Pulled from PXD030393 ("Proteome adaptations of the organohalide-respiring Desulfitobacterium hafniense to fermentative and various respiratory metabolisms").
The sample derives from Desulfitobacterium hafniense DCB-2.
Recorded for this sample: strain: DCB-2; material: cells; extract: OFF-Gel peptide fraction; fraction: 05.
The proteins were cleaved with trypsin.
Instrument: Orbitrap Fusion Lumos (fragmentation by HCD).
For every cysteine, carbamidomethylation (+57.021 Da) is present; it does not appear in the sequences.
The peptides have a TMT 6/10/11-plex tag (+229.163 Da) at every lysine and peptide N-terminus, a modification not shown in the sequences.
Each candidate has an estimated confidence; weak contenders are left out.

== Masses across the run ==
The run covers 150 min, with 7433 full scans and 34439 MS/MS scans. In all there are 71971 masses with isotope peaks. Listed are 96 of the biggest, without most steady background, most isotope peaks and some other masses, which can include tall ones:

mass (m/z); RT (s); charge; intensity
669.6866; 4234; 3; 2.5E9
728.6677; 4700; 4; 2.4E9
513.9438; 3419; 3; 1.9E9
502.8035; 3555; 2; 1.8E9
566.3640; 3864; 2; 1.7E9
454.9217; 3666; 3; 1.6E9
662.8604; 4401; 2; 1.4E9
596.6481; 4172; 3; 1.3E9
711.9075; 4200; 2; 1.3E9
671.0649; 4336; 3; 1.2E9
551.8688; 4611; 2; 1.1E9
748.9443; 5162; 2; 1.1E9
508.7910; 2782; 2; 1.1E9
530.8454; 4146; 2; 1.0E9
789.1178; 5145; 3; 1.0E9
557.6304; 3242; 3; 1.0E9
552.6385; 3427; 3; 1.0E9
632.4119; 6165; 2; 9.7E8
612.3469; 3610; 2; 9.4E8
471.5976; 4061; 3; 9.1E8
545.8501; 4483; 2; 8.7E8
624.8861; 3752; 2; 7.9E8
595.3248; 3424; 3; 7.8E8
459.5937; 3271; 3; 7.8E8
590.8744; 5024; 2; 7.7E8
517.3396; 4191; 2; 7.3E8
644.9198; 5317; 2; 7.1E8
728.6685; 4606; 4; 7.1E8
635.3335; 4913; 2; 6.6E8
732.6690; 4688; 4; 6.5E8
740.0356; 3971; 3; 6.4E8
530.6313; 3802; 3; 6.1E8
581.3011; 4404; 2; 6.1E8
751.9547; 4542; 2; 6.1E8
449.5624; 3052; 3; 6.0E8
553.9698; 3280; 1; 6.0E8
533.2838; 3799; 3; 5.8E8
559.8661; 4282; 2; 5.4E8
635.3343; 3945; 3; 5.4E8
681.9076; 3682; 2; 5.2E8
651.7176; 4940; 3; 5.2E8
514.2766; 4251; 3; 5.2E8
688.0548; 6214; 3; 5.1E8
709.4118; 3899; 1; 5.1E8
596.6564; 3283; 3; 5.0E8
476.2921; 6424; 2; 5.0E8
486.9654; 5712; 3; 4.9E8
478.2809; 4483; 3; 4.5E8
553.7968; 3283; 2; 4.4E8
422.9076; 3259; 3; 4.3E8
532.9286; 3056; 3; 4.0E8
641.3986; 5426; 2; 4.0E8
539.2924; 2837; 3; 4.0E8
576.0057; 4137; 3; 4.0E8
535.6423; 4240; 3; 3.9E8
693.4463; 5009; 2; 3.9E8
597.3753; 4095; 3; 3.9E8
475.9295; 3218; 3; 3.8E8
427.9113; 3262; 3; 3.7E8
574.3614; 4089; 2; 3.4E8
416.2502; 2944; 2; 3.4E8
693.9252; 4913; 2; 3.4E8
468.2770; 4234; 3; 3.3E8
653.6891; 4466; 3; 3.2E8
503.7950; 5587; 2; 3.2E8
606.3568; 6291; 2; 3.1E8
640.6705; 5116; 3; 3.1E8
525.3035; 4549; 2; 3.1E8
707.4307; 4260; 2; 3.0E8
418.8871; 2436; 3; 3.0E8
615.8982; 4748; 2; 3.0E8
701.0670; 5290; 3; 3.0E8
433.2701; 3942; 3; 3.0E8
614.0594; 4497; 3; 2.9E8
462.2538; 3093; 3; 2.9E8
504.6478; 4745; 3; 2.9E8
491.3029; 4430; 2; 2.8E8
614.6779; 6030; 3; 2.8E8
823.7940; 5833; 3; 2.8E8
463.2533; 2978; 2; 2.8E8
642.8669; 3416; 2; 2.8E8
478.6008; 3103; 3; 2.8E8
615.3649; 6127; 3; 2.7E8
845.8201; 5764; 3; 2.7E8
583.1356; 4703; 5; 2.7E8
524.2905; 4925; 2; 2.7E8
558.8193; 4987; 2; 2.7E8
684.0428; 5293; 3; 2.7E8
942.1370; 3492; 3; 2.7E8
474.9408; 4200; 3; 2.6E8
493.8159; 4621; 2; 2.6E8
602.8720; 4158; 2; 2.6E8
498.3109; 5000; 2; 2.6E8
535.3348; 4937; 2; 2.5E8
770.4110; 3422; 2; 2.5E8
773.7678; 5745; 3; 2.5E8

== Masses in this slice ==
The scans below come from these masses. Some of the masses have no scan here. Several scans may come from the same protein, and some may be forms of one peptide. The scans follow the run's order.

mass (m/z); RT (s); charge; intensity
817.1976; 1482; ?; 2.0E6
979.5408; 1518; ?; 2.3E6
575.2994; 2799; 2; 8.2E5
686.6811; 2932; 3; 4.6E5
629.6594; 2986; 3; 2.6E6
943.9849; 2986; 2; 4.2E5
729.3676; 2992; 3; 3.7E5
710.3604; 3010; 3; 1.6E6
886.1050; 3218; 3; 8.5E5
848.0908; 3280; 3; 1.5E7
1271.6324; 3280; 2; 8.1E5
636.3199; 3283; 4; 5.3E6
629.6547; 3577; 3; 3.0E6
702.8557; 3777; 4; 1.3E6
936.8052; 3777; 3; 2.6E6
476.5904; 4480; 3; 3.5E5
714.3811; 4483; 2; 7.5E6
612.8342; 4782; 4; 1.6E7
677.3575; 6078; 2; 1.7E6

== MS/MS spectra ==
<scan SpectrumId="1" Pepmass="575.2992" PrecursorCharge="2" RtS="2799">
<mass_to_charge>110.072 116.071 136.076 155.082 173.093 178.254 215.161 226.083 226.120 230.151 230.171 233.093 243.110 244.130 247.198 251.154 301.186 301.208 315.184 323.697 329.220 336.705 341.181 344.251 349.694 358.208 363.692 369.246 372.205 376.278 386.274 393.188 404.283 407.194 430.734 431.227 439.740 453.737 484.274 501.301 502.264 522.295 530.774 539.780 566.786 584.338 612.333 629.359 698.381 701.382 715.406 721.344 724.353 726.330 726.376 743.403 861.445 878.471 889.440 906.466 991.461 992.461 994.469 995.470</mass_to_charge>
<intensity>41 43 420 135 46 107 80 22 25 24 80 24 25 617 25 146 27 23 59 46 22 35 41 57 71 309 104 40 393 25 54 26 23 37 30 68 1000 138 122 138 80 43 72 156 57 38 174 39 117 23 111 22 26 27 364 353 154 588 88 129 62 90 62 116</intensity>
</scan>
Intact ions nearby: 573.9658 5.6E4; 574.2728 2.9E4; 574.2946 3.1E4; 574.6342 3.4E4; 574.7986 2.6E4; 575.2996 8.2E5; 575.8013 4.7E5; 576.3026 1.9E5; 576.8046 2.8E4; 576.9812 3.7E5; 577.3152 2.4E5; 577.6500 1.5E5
Best match: RDQNYPGA 0.99
Identified fragments: y3 (244.130) | a5 (878.471) | Y immonium (136.076) | b4^2 (372.205) | b4-NH3 (726.376) | b4 (743.403) | b3-NH3 (612.333) | b5^2 (453.737) | b2 (501.301) | internal-PG (155.082) | b5 (906.466) | b2-NH3 (484.274) | a4 (715.406) | b4-NH3^2 (363.692) | b5-NH3 (889.440) | b6^2 (502.264) | tag ion (230.171) | b7^2 (530.774) | parent-NH3^2 (566.786) | b1 (386.274) | b3 (629.359) | y4 (407.194) | internal-QN (243.110) | y3-H2O (226.120)

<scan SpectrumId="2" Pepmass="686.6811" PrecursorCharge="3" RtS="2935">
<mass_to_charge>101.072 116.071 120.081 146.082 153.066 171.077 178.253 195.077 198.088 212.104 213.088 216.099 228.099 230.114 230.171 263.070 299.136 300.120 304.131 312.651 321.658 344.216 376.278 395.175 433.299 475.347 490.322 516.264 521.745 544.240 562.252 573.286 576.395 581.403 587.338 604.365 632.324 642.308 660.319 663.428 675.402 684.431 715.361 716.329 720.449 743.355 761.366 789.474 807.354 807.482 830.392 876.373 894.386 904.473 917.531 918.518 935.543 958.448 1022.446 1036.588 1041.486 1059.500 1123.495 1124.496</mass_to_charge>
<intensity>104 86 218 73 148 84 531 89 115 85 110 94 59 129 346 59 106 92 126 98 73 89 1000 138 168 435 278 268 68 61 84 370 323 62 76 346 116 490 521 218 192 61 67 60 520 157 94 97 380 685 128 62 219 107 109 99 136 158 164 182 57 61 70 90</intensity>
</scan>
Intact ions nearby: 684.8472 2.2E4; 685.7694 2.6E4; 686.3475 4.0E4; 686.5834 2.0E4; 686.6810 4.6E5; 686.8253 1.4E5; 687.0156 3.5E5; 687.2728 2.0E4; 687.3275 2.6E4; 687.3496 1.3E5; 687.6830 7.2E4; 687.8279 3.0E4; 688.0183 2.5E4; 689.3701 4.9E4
Best match: NGDGSM(+15.99)SQTQSGSTVK 0.99
Identified fragments: y1 (376.278) | y6 (807.482) | b5 (660.319) | y5 (720.449) | b5-H2O (642.308) | y2 (475.347) | b6 (807.354) | b4 (573.286) | tag ion (230.171) | y3 (576.395) | b3 (516.264) | b7 (894.386) | y4 (663.428) | y8 (1036.588) | b8 (1022.446) | b8-CH4SO (958.448) | b6-CH4SO (743.355) | y7 (935.543) | internal-QT (230.114) | b7-CH4SO (830.392) | a5 (632.324) | internal-SQ-H2O (198.088) | y7-H2O (917.531) | Q immonium (101.072) | y7-NH3 (918.518) | y6-H2O (789.474) | internal-SQ (216.099) | b9 isotope (1124.496) | b1 (344.216) | internal-QT-H2O (212.104) | b9 (1123.495) | b7-H2O (876.373) | b9-CH4SO (1059.500)

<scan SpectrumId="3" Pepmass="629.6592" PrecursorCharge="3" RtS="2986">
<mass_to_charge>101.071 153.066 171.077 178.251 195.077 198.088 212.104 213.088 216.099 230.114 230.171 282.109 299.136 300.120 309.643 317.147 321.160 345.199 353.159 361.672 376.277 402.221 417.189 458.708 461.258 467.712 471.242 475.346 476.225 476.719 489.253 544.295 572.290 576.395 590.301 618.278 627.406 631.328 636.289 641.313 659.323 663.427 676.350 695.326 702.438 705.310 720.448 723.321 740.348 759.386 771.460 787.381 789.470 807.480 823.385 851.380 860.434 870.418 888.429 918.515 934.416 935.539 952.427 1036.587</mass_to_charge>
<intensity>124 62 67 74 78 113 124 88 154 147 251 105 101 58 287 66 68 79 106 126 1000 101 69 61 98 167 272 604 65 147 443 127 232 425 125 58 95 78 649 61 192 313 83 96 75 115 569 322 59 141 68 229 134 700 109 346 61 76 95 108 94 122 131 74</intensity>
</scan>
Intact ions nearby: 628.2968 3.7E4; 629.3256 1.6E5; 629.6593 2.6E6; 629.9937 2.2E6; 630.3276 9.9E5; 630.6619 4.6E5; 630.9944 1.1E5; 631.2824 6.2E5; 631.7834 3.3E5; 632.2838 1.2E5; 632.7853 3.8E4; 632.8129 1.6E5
Compared with scan 2, the neutral mass is about 171.07 Da lighter. Shared peaks include scan 2's y1, y2, y3, y4, y5, y6, y7 and y8. Moved by the same mass: that scan's b3 to 345.199 (b1 here), b4 to 402.221 (b2 here), b5 to 489.253 (b3 here), b6 to 636.289 (b4 here), b7 to 723.321 (b5 here).
Best match: DGSM(+15.99)SQTQSGSTVK 0.99
Identified fragments: y1 (376.277) | y6 (807.480) | b4 (636.289) | y2 (475.346) | y5 (720.448) | b3 (489.253) | y3 (576.395) | b6 (851.380) | b5 (723.321) | y4 (663.427) | b3-H2O (471.242) | tag ion (230.171) | b4-CH4SO (572.290) | b6-CH4SO (787.381) | b5-CH4SO (659.323) | internal-SQ (216.099) | internal-QT (230.114) | y6-H2O (789.470) | b7 (952.427) | internal-QT-H2O (212.104) | Q immonium (101.071) | y7 (935.539) | b5-H2O (705.310) | internal-SQ-H2O (198.088) | a6 (823.385) | y7-NH3 (918.515) | b2 (402.221) | internal-SQT-H2O (299.136) | a3 (461.258) | a5 (695.326) | b7-CH4SO (888.429) | b7-H2O (934.416) | b1 (345.199) | y5-H2O (702.438) | y8 (1036.587) | internal-SQT (317.147) | b4-H2O (618.278)

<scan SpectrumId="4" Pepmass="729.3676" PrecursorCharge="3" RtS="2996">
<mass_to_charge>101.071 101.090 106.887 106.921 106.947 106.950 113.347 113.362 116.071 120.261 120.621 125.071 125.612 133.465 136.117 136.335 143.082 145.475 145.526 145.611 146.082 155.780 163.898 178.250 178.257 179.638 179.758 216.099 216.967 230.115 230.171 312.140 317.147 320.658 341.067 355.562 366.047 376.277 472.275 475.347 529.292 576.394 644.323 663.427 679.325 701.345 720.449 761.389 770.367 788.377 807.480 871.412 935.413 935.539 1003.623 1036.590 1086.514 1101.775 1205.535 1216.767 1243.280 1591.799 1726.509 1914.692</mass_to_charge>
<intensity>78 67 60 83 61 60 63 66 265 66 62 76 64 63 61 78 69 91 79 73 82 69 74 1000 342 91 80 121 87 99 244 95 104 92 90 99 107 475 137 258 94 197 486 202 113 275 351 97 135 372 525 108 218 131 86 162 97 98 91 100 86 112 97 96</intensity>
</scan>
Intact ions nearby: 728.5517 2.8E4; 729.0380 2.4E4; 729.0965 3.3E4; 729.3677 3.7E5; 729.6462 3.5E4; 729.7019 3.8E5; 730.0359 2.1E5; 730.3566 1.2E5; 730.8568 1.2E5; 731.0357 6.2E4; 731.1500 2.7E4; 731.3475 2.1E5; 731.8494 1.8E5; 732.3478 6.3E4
Compared with scan 2, the neutral mass is about 128.06 Da heavier. Shared peaks include that scan's y1, y2, y3, y4, y5, y6, y7 and y8. Moved by the same mass: scan 2's b1 to 472.275 (b3 here), b3 to 644.323 (b5 here), b4 to 701.345 (b6 here), b5 to 788.377 (b7 here), b6 to 935.413 (b8 here).
Best match: GANGDGSM(+15.99)SQTQSGSTVK 0.99
Identified fragments: y6 (807.480) | b5 (644.323) | y1 (376.277) | b7 (788.377) | y5 (720.449) | b6 (701.345) | y2 (475.347) | tag ion (230.171) | b8 (935.413) | y4 (663.427) | y3 (576.394) | y8 (1036.590) | b3 (472.275) | b7-H2O (770.367) | y7 (935.539) | internal-SQ (216.099) | b8-CH4SO (871.412) | internal-SQT (317.147) | internal-QT (230.115) | b4 (529.292) | Q immonium (101.071)

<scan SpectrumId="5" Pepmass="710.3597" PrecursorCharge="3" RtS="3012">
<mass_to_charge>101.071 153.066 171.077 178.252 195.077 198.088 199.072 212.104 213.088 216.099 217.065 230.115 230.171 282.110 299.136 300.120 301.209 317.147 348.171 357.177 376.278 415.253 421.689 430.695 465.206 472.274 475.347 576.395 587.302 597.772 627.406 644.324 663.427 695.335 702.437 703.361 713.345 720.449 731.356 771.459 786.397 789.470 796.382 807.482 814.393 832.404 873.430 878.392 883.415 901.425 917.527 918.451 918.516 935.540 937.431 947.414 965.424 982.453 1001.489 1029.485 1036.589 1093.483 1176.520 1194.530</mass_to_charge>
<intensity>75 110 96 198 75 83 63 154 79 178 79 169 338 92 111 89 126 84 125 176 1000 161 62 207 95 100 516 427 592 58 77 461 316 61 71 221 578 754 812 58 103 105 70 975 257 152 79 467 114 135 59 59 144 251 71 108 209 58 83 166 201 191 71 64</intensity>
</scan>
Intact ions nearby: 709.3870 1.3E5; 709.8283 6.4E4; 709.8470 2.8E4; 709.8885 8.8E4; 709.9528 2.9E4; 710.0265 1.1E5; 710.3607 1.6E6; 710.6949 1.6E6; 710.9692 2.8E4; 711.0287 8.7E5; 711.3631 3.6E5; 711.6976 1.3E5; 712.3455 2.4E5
Relative to scan 4, the neutral mass is about 57.02 Da lighter. Recurring here: that scan's y1, y2, y3, y4, y5, y6, y7 and y8. Moved by the same mass: that scan's b3 to 415.253 (b2 here), b4 to 472.274 (b3 here), b5 to 587.302 (b4 here), b6 to 644.324 (b5 here), b7 to 731.356 (b6 here).
Best match: ANGDGSM(+15.99)SQTQSGSTVK 0.99
Identified fragments: y1 (376.278) | y6 (807.482) | b6 (731.356) | y5 (720.449) | b4 (587.302) | b6-H2O (713.345) | y2 (475.347) | b7 (878.392) | b5 (644.324) | y3 (576.395) | tag ion (230.171) | y4 (663.427) | b7-CH4SO (814.393) | y7 (935.540) | a6 (703.361) | b8 (965.424) | y8 (1036.589) | b9 (1093.483) | internal-SQ (216.099) | internal-QT (230.115) | b9-CH4SO (1029.485) | b2 (415.253) | internal-QT-H2O (212.104) | y7-NH3 (918.516) | b8-CH4SO (901.425) | b1 (301.209) | internal-SQT-H2O (299.136) | b8-H2O (947.414) | y6-H2O (789.470) | b3 (472.274) | internal-SQT (317.147) | internal-SQ-H2O (198.088) | Q immonium (101.071) | a8 (937.431) | b10-H2O (1176.520) | y5-H2O (702.437) | b10 (1194.530) | y7-H2O (917.527)

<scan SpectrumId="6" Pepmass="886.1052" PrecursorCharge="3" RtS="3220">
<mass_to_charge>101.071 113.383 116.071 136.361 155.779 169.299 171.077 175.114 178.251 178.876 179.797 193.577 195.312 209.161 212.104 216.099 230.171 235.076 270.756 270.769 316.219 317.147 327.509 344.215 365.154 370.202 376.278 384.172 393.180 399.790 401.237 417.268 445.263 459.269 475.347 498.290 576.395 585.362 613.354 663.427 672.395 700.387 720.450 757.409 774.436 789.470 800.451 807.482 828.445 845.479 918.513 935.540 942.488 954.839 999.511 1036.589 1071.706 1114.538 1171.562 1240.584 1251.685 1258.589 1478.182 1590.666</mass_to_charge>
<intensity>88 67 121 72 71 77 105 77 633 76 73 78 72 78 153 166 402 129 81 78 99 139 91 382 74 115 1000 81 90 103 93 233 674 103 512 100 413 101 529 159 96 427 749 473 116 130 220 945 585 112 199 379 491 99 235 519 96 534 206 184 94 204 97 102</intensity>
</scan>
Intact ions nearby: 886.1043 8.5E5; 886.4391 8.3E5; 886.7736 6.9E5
Against scan 4, the neutral mass is about 470.21 Da heavier. Recurring here: that scan's y1, y2, y3, y4, y5, y6, y7 and y8. Shifted by that mass: that scan's b3 to 942.488 (b8 here), b4 to 999.511 (b9 here), b5 to 1114.538 (b10 here), b6 to 1171.562 (b11 here), b7 to 1258.589 (b12 here).
Best match: NTPASGANGDGSM(+15.99)SQTQSGSTVK 0.99
Identified fragments: y1 (376.278) | y6 (807.482) | y5 (720.450) | b2 (445.263) | b7 (828.445) | b10 (1114.538) | b4 (613.354) | y8 (1036.589) | y2 (475.347) | b8 (942.488) | b6 (757.409) | b5 (700.387) | y3 (576.395) | tag ion (230.171) | b1 (344.215) | y7 (935.540) | b9 (999.511) | a2 (417.268) | a7 (800.451) | b11 (1171.562) | b12 (1258.589) | y7-NH3 (918.513) | b12-H2O (1240.584) | internal-SQ (216.099) | y4 (663.427) | internal-SQT (317.147) | y6-H2O (789.470) | internal-SM(+15.99) (235.076) | y7-H2O^2 (459.269) | a4 (585.362) | a1 (316.219) | a5 (672.395) | y10 (1251.685) | Q immonium (101.071)

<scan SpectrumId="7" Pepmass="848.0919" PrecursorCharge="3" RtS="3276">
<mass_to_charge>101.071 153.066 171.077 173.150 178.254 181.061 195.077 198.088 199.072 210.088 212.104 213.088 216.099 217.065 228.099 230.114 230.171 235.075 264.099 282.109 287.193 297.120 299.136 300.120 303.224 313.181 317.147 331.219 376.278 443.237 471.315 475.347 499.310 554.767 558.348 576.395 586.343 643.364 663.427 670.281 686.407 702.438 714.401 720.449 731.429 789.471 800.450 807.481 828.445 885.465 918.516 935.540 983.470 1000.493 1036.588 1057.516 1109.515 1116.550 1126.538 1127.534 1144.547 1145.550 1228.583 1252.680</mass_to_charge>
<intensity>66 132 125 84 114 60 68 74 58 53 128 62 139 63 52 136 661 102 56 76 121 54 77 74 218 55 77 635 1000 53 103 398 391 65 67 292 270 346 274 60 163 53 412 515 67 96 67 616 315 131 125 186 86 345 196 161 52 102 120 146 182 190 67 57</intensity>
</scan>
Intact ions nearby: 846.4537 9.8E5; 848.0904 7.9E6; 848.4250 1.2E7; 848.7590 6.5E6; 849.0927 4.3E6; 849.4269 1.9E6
Compared with scan 6, this peptide measures about 114.04 Da lighter. Recurring here: that scan's y1, y2, y3, y4, y5, y6, y7 and y8. Shifted by that mass: scan 6's b2 to 331.219 (b1 here), b4 to 499.310 (b3 here), b5 to 586.343 (b4 here), b6 to 643.364 (b5 here), b7 to 714.401 (b6 here).
Best match: TPASGANGDGSM(+15.99)SQTQSGSTVK 0.99
Identified fragments: y1 (376.278) | tag ion (230.171) | b1 (331.219) | y6 (807.481) | y5 (720.449) | b6 (714.401) | y2 (475.347) | b3 (499.310) | b5 (643.364) | b9 (1000.493) | b7 (828.445) | y3 (576.395) | y4 (663.427) | b4 (586.343) | a1 (303.224) | y8 (1036.588) | b11 isotope (1145.550) | y7 (935.540) | b11 (1144.547) | a6 (686.407) | b10 (1057.516) | b11-H2O isotope (1127.534) | internal-SQ (216.099) | internal-QT (230.114) | b8 (885.465) | internal-QT-H2O (212.104) | y7-NH3 (918.516) | b11-H2O (1126.538) | a3 (471.315) | internal-SM(+15.99) (235.075) | a11 (1116.550) | y6-H2O (789.471) | b9-NH3 (983.470) | internal-SQT (317.147) | internal-SQT-H2O (299.136) | internal-SQ-H2O (198.088) | a7 (800.450) | a4 (558.348) | Q immonium (101.071) | internal-SM(+15.99)-H2O (217.065) | y5-H2O (702.438)

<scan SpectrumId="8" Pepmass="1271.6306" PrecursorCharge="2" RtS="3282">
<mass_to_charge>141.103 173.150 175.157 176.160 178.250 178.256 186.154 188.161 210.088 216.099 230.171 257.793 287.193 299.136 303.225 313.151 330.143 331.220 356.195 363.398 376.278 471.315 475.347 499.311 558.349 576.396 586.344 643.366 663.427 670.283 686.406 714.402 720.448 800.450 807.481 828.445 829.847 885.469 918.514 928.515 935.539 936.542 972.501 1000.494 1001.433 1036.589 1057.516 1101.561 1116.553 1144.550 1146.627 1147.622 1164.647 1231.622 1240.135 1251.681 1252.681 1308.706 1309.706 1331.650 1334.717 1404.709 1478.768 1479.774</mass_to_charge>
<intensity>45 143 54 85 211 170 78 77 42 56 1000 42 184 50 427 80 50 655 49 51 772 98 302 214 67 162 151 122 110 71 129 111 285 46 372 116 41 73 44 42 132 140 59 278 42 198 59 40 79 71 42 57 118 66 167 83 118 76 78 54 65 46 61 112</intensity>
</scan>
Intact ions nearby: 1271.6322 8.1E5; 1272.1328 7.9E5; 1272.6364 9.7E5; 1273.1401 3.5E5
The same neutral mass as scan 7, in a different charge state and at about the same time. Shared peaks include scan 7's y1, y2, y3, y4, y5, y6, y7 and y8.
Best match: TPASGANGDGSM(+15.99)SQTQSGSTVK 0.99
Identified fragments: tag ion (230.171) | y1 (376.278) | b1 (331.220) | a1 (303.225) | y6 (807.481) | y2 (475.347) | y5 (720.448) | b9 (1000.494) | b3 (499.311) | y8 (1036.589) | y3 (576.396) | b4 (586.344) | y7 isotope (936.542) | y7 (935.539) | a6 (686.406) | b5 (643.366) | y9 (1164.647) | y10 isotope (1252.681) | b7 (828.445) | b6 (714.402) | y4 (663.427) | a3 (471.315) | y10 (1251.681) | internal-PASG (313.151) | a11 (1116.553) | b8 (885.469) | b11 (1144.550) | a4 (558.349) | y11-CH4SO (1334.717) | y13-CH4SO (1478.768) | a9 (972.501) | b10 (1057.516) | y9-NH3 (1147.622) | internal-SQ (216.099) | internal-SGAN (330.143) | a7 (800.450) | y7-NH3 (918.514) | y9-H2O (1146.627)

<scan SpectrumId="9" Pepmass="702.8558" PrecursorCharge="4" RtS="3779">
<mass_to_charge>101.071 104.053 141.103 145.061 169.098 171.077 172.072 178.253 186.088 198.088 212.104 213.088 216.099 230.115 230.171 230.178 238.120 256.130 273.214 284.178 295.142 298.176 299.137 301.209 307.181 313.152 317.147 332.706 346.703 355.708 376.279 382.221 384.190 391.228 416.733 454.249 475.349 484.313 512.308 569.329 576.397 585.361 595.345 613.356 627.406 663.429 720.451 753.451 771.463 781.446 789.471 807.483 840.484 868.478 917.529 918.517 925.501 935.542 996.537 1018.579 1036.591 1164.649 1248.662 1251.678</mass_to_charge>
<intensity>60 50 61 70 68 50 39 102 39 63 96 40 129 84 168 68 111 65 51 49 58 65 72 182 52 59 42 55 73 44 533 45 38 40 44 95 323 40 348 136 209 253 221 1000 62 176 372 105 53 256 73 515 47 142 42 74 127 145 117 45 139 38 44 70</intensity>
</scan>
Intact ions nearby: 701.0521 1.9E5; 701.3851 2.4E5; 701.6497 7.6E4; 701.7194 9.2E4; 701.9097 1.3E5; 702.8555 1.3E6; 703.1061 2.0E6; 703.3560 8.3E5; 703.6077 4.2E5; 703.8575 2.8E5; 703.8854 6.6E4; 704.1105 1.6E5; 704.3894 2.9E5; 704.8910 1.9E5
Compared with scan 6, this peptide measures about 152.10 Da heavier. Recurring here: scan 6's y2, y3, y4, y5, y6, y7, y8 and y10.
Best match: APNTPASGANGDGSMSQTQSGSTVK 0.99
Identified fragments: b4 (613.356) | y1 (376.279) | y6 (807.483) | y5 (720.451) | b3 (512.308) | y2 (475.349) | b6 (781.446) | a4 (585.361) | b4-H2O (595.345) | y3 (576.397) | b1 (301.209) | y4 (663.429) | tag ion (230.171) | y7 (935.542) | b7 (868.478) | y8 (1036.591) | internal-NT (216.099) | b8 (925.501) | b9 (996.537) | internal-PAS-H2O (238.120) | a6 (753.451) | internal-PN (212.104) | internal-QT (230.115) | y7-NH3 (918.517) | y6-H2O (789.471) | internal-SQT-H2O (299.137) | y10 (1251.678) | internal-SG (145.061) | internal-PA (169.098) | internal-PAS (256.130) | internal-NT-H2O (198.088) | internal-PA-CO (141.103) | Q immonium (101.071) | internal-PNT (313.152) | internal-PNT-H2O (295.142) | a1 (273.214) | M immonium (104.053) | a7 (840.484) | y8-H2O (1018.579) | internal-SQT (317.147) | y7-H2O (917.529) | a3 (484.313) | internal-NG (172.072) | internal-AN (186.088) | internal-NTPA (384.190) | y9 (1164.649)

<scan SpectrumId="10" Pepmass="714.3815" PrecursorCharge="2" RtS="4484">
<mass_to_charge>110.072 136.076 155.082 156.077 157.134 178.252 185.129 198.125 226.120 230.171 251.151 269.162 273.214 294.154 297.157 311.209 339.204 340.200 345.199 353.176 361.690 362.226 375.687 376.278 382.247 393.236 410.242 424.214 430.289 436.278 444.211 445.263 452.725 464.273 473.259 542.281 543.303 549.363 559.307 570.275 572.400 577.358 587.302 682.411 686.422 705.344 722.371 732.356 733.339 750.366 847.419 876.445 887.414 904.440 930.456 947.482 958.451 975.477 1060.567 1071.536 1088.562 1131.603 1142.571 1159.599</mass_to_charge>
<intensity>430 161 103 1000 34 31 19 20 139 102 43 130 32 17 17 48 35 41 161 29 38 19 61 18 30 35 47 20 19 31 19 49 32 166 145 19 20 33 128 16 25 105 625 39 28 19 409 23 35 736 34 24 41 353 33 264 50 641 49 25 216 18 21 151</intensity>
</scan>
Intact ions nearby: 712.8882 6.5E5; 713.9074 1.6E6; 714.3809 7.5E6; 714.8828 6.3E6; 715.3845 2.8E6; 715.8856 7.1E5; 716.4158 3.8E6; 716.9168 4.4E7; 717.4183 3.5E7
Best match: DQNYPGAIAIH 0.99
Identified fragments: y1 (156.077) | b4 (750.366) | b7 (975.477) | b3 (587.302) | H immonium (110.072) | a4 (722.371) | b6 (904.440) | a7 (947.482) | b8 (1088.562) | Y immonium (136.076) | b1 (345.199) | b9 (1159.599) | b2 (473.259) | internal-PGA (226.120) | y2 (269.162) | a3 (559.307) | internal-PG (155.082) | tag ion (230.171) | b7-NH3 (958.451) | a2 (445.263) | a8 (1060.567) | internal-PGAIA (410.242) | y2-H2O (251.151) | b6-NH3 (887.414) | y3 (340.200) | internal-PGAI (339.204) | b4-NH3 (733.339) | b5 (847.419) | internal-AI-CO (157.134) | b8-NH3 (1071.536) | a6 (876.445) | b4-H2O (732.356) | b9-NH3 (1142.571) | y10^2 (542.281) | internal-AI (185.129) | a9 (1131.603) | b3-NH3 (570.275)

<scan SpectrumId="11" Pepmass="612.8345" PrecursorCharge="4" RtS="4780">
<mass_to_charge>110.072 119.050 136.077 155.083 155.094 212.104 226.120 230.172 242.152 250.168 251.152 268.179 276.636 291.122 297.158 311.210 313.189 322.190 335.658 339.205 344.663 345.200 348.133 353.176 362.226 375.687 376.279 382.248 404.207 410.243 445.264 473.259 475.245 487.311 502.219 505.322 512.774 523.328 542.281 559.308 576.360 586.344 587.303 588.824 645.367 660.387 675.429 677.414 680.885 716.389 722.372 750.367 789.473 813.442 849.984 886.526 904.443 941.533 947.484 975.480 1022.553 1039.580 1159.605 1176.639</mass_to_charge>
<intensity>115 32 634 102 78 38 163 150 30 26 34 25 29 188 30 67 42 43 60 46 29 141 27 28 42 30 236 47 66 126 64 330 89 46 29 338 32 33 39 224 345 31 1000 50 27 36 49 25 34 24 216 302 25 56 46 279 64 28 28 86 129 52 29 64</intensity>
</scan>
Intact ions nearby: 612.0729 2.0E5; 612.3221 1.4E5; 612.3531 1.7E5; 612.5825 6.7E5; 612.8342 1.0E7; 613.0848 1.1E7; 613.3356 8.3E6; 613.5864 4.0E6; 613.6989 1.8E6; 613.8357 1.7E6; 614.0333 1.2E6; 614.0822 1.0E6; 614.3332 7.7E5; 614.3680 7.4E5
Against scan 10, this peptide measures about 1020.56 Da heavier. Shared peaks include that scan's b1, b2, b3, b4, b6, b7 and b9. Shifted by that mass: scan 10's y1 to 1176.639 (y8 here).
Best match: DQNYPGAIAIHH(+15.99)PNVAEK 0.85
Identified fragments: b3 (587.303) | Y immonium (136.077) | y3 (576.360) | y2 (505.322) | b2 (473.259) | b4 (750.367) | y6 (886.526) | y1 (376.279) | a3 (559.308) | a4 (722.372) | internal-HH(+15.99) (291.122) | internal-PGA (226.120) | tag ion (230.172) | b1 (345.200) | y7-NH3 (1022.553) | internal-PGAIA (410.243) | H immonium (110.072) | internal-PG (155.083) | internal-AIHH(+15.99) (475.245) | b7 (975.480) | internal-IHH(+15.99) (404.207) | a2 (445.264) | y8 (1176.639) | b6 (904.443) | y7 (1039.580) | y8^2 (588.824) | y4 (675.429) | internal-PGAI (339.205) | y14^2 (849.984) | y2-H2O (487.311) | internal-AIH (322.190) | internal-GAIA (313.189) | internal-PN (212.104) | internal-IH (251.152) | y10^2 (680.885) | internal-PGAIAI (523.328) | internal-GAI (242.152) | b9 (1159.605) | internal-HH(+15.99)PN (502.219) | a7 (947.484) | y9^2 (645.367) | y5 (789.473)

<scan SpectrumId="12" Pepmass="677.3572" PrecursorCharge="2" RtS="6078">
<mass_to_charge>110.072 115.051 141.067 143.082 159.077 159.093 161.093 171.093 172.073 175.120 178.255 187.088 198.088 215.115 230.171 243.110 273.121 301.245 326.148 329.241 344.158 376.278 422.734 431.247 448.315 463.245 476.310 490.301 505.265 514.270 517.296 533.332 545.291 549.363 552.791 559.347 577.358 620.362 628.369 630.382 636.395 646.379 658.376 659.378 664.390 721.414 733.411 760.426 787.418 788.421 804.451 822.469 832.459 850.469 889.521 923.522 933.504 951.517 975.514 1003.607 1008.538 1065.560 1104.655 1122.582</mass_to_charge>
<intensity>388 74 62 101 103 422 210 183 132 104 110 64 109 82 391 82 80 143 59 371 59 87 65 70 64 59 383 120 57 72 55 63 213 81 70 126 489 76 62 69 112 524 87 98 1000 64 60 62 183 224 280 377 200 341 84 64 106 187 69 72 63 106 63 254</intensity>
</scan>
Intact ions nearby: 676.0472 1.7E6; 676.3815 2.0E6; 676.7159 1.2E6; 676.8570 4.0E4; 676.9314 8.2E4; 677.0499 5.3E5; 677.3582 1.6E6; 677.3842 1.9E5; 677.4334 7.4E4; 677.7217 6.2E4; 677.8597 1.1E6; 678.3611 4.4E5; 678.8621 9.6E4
Best match: VFTSWTGGGAAA 0.99
Identified fragments: b4 (664.390) | b4-H2O (646.379) | b3 (577.358) | W immonium (159.093) | tag ion (230.171) | b2 (476.310) | a5 (822.469) | b1 (329.241) | b5 (850.469) | b9 (1122.582) | y2 (161.093) | b5-H2O (832.459) | b6 (951.517) | a1 (301.245) | internal-GGG (172.073) | b3-H2O (559.347) | a4 (636.395) | b8 (1065.560) | b6-H2O (933.504) | internal-TG (159.077) | y2-H2O (143.082) | internal-GGGA (243.110) | a3 (549.363) | internal-TGGG (273.121) | internal-GG (115.051) | a2 (448.315) | a6 (923.522) | b7 (1008.538) | internal-TG-H2O (141.067)

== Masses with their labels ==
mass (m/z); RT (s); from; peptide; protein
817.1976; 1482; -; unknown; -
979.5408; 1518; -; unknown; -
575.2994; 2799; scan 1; RDQNYPGA; Protease 1 (P15636) of Achromobacter lyticus, a contaminant
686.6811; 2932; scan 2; NGDGSM(+15.99)SQTQSGSTVK; Protease 1 (P15636) of Achromobacter lyticus, a contaminant
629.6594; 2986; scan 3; DGSM(+15.99)SQTQSGSTVK; Protease 1 (P15636) of Achromobacter lyticus, a contaminant
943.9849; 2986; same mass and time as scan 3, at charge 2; DGSM(+15.99)SQTQSGSTVK; Protease 1 (P15636) of Achromobacter lyticus, a contaminant
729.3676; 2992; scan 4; GANGDGSM(+15.99)SQTQSGSTVK; Protease 1 (P15636) of Achromobacter lyticus, a contaminant
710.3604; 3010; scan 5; ANGDGSM(+15.99)SQTQSGSTVK; Protease 1 (P15636) of Achromobacter lyticus, a contaminant
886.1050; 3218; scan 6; NTPASGANGDGSM(+15.99)SQTQSGSTVK; Protease 1 (P15636) of Achromobacter lyticus, a contaminant
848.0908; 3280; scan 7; TPASGANGDGSM(+15.99)SQTQSGSTVK; Protease 1 (P15636) of Achromobacter lyticus, a contaminant
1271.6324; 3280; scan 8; TPASGANGDGSM(+15.99)SQTQSGSTVK; Protease 1 (P15636) of Achromobacter lyticus, a contaminant
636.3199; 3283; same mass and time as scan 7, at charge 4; TPASGANGDGSM(+15.99)SQTQSGSTVK; Protease 1 (P15636) of Achromobacter lyticus, a contaminant
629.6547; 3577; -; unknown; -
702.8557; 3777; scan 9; APNTPASGANGDGSMSQTQSGSTVK; Protease 1 (P15636) of Achromobacter lyticus, a contaminant
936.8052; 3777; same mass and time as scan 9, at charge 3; APNTPASGANGDGSMSQTQSGSTVK; Protease 1 (P15636) of Achromobacter lyticus, a contaminant
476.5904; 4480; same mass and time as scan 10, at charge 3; DQNYPGAIAIH; Protease 1 (P15636) of Achromobacter lyticus, a contaminant
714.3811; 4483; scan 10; DQNYPGAIAIH; Protease 1 (P15636) of Achromobacter lyticus, a contaminant
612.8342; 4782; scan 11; DQNYPGAIAIHH(+15.99)PNVAEK; Protease 1 (P15636) of Achromobacter lyticus, a contaminant
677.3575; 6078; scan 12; VFTSWTGGGAAA; Protease 1 (P15636) of Achromobacter lyticus, a contaminant

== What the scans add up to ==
- Scans 1, 2, 3, 4, 5, 6, 7, 8, 9, 10, 11 and 12: 11 peptides of Protease 1 (P15636, Achromobacter lyticus), a common contaminant. These scans cover residues 287-311, 342-360 and 435-446 of its 653 residues.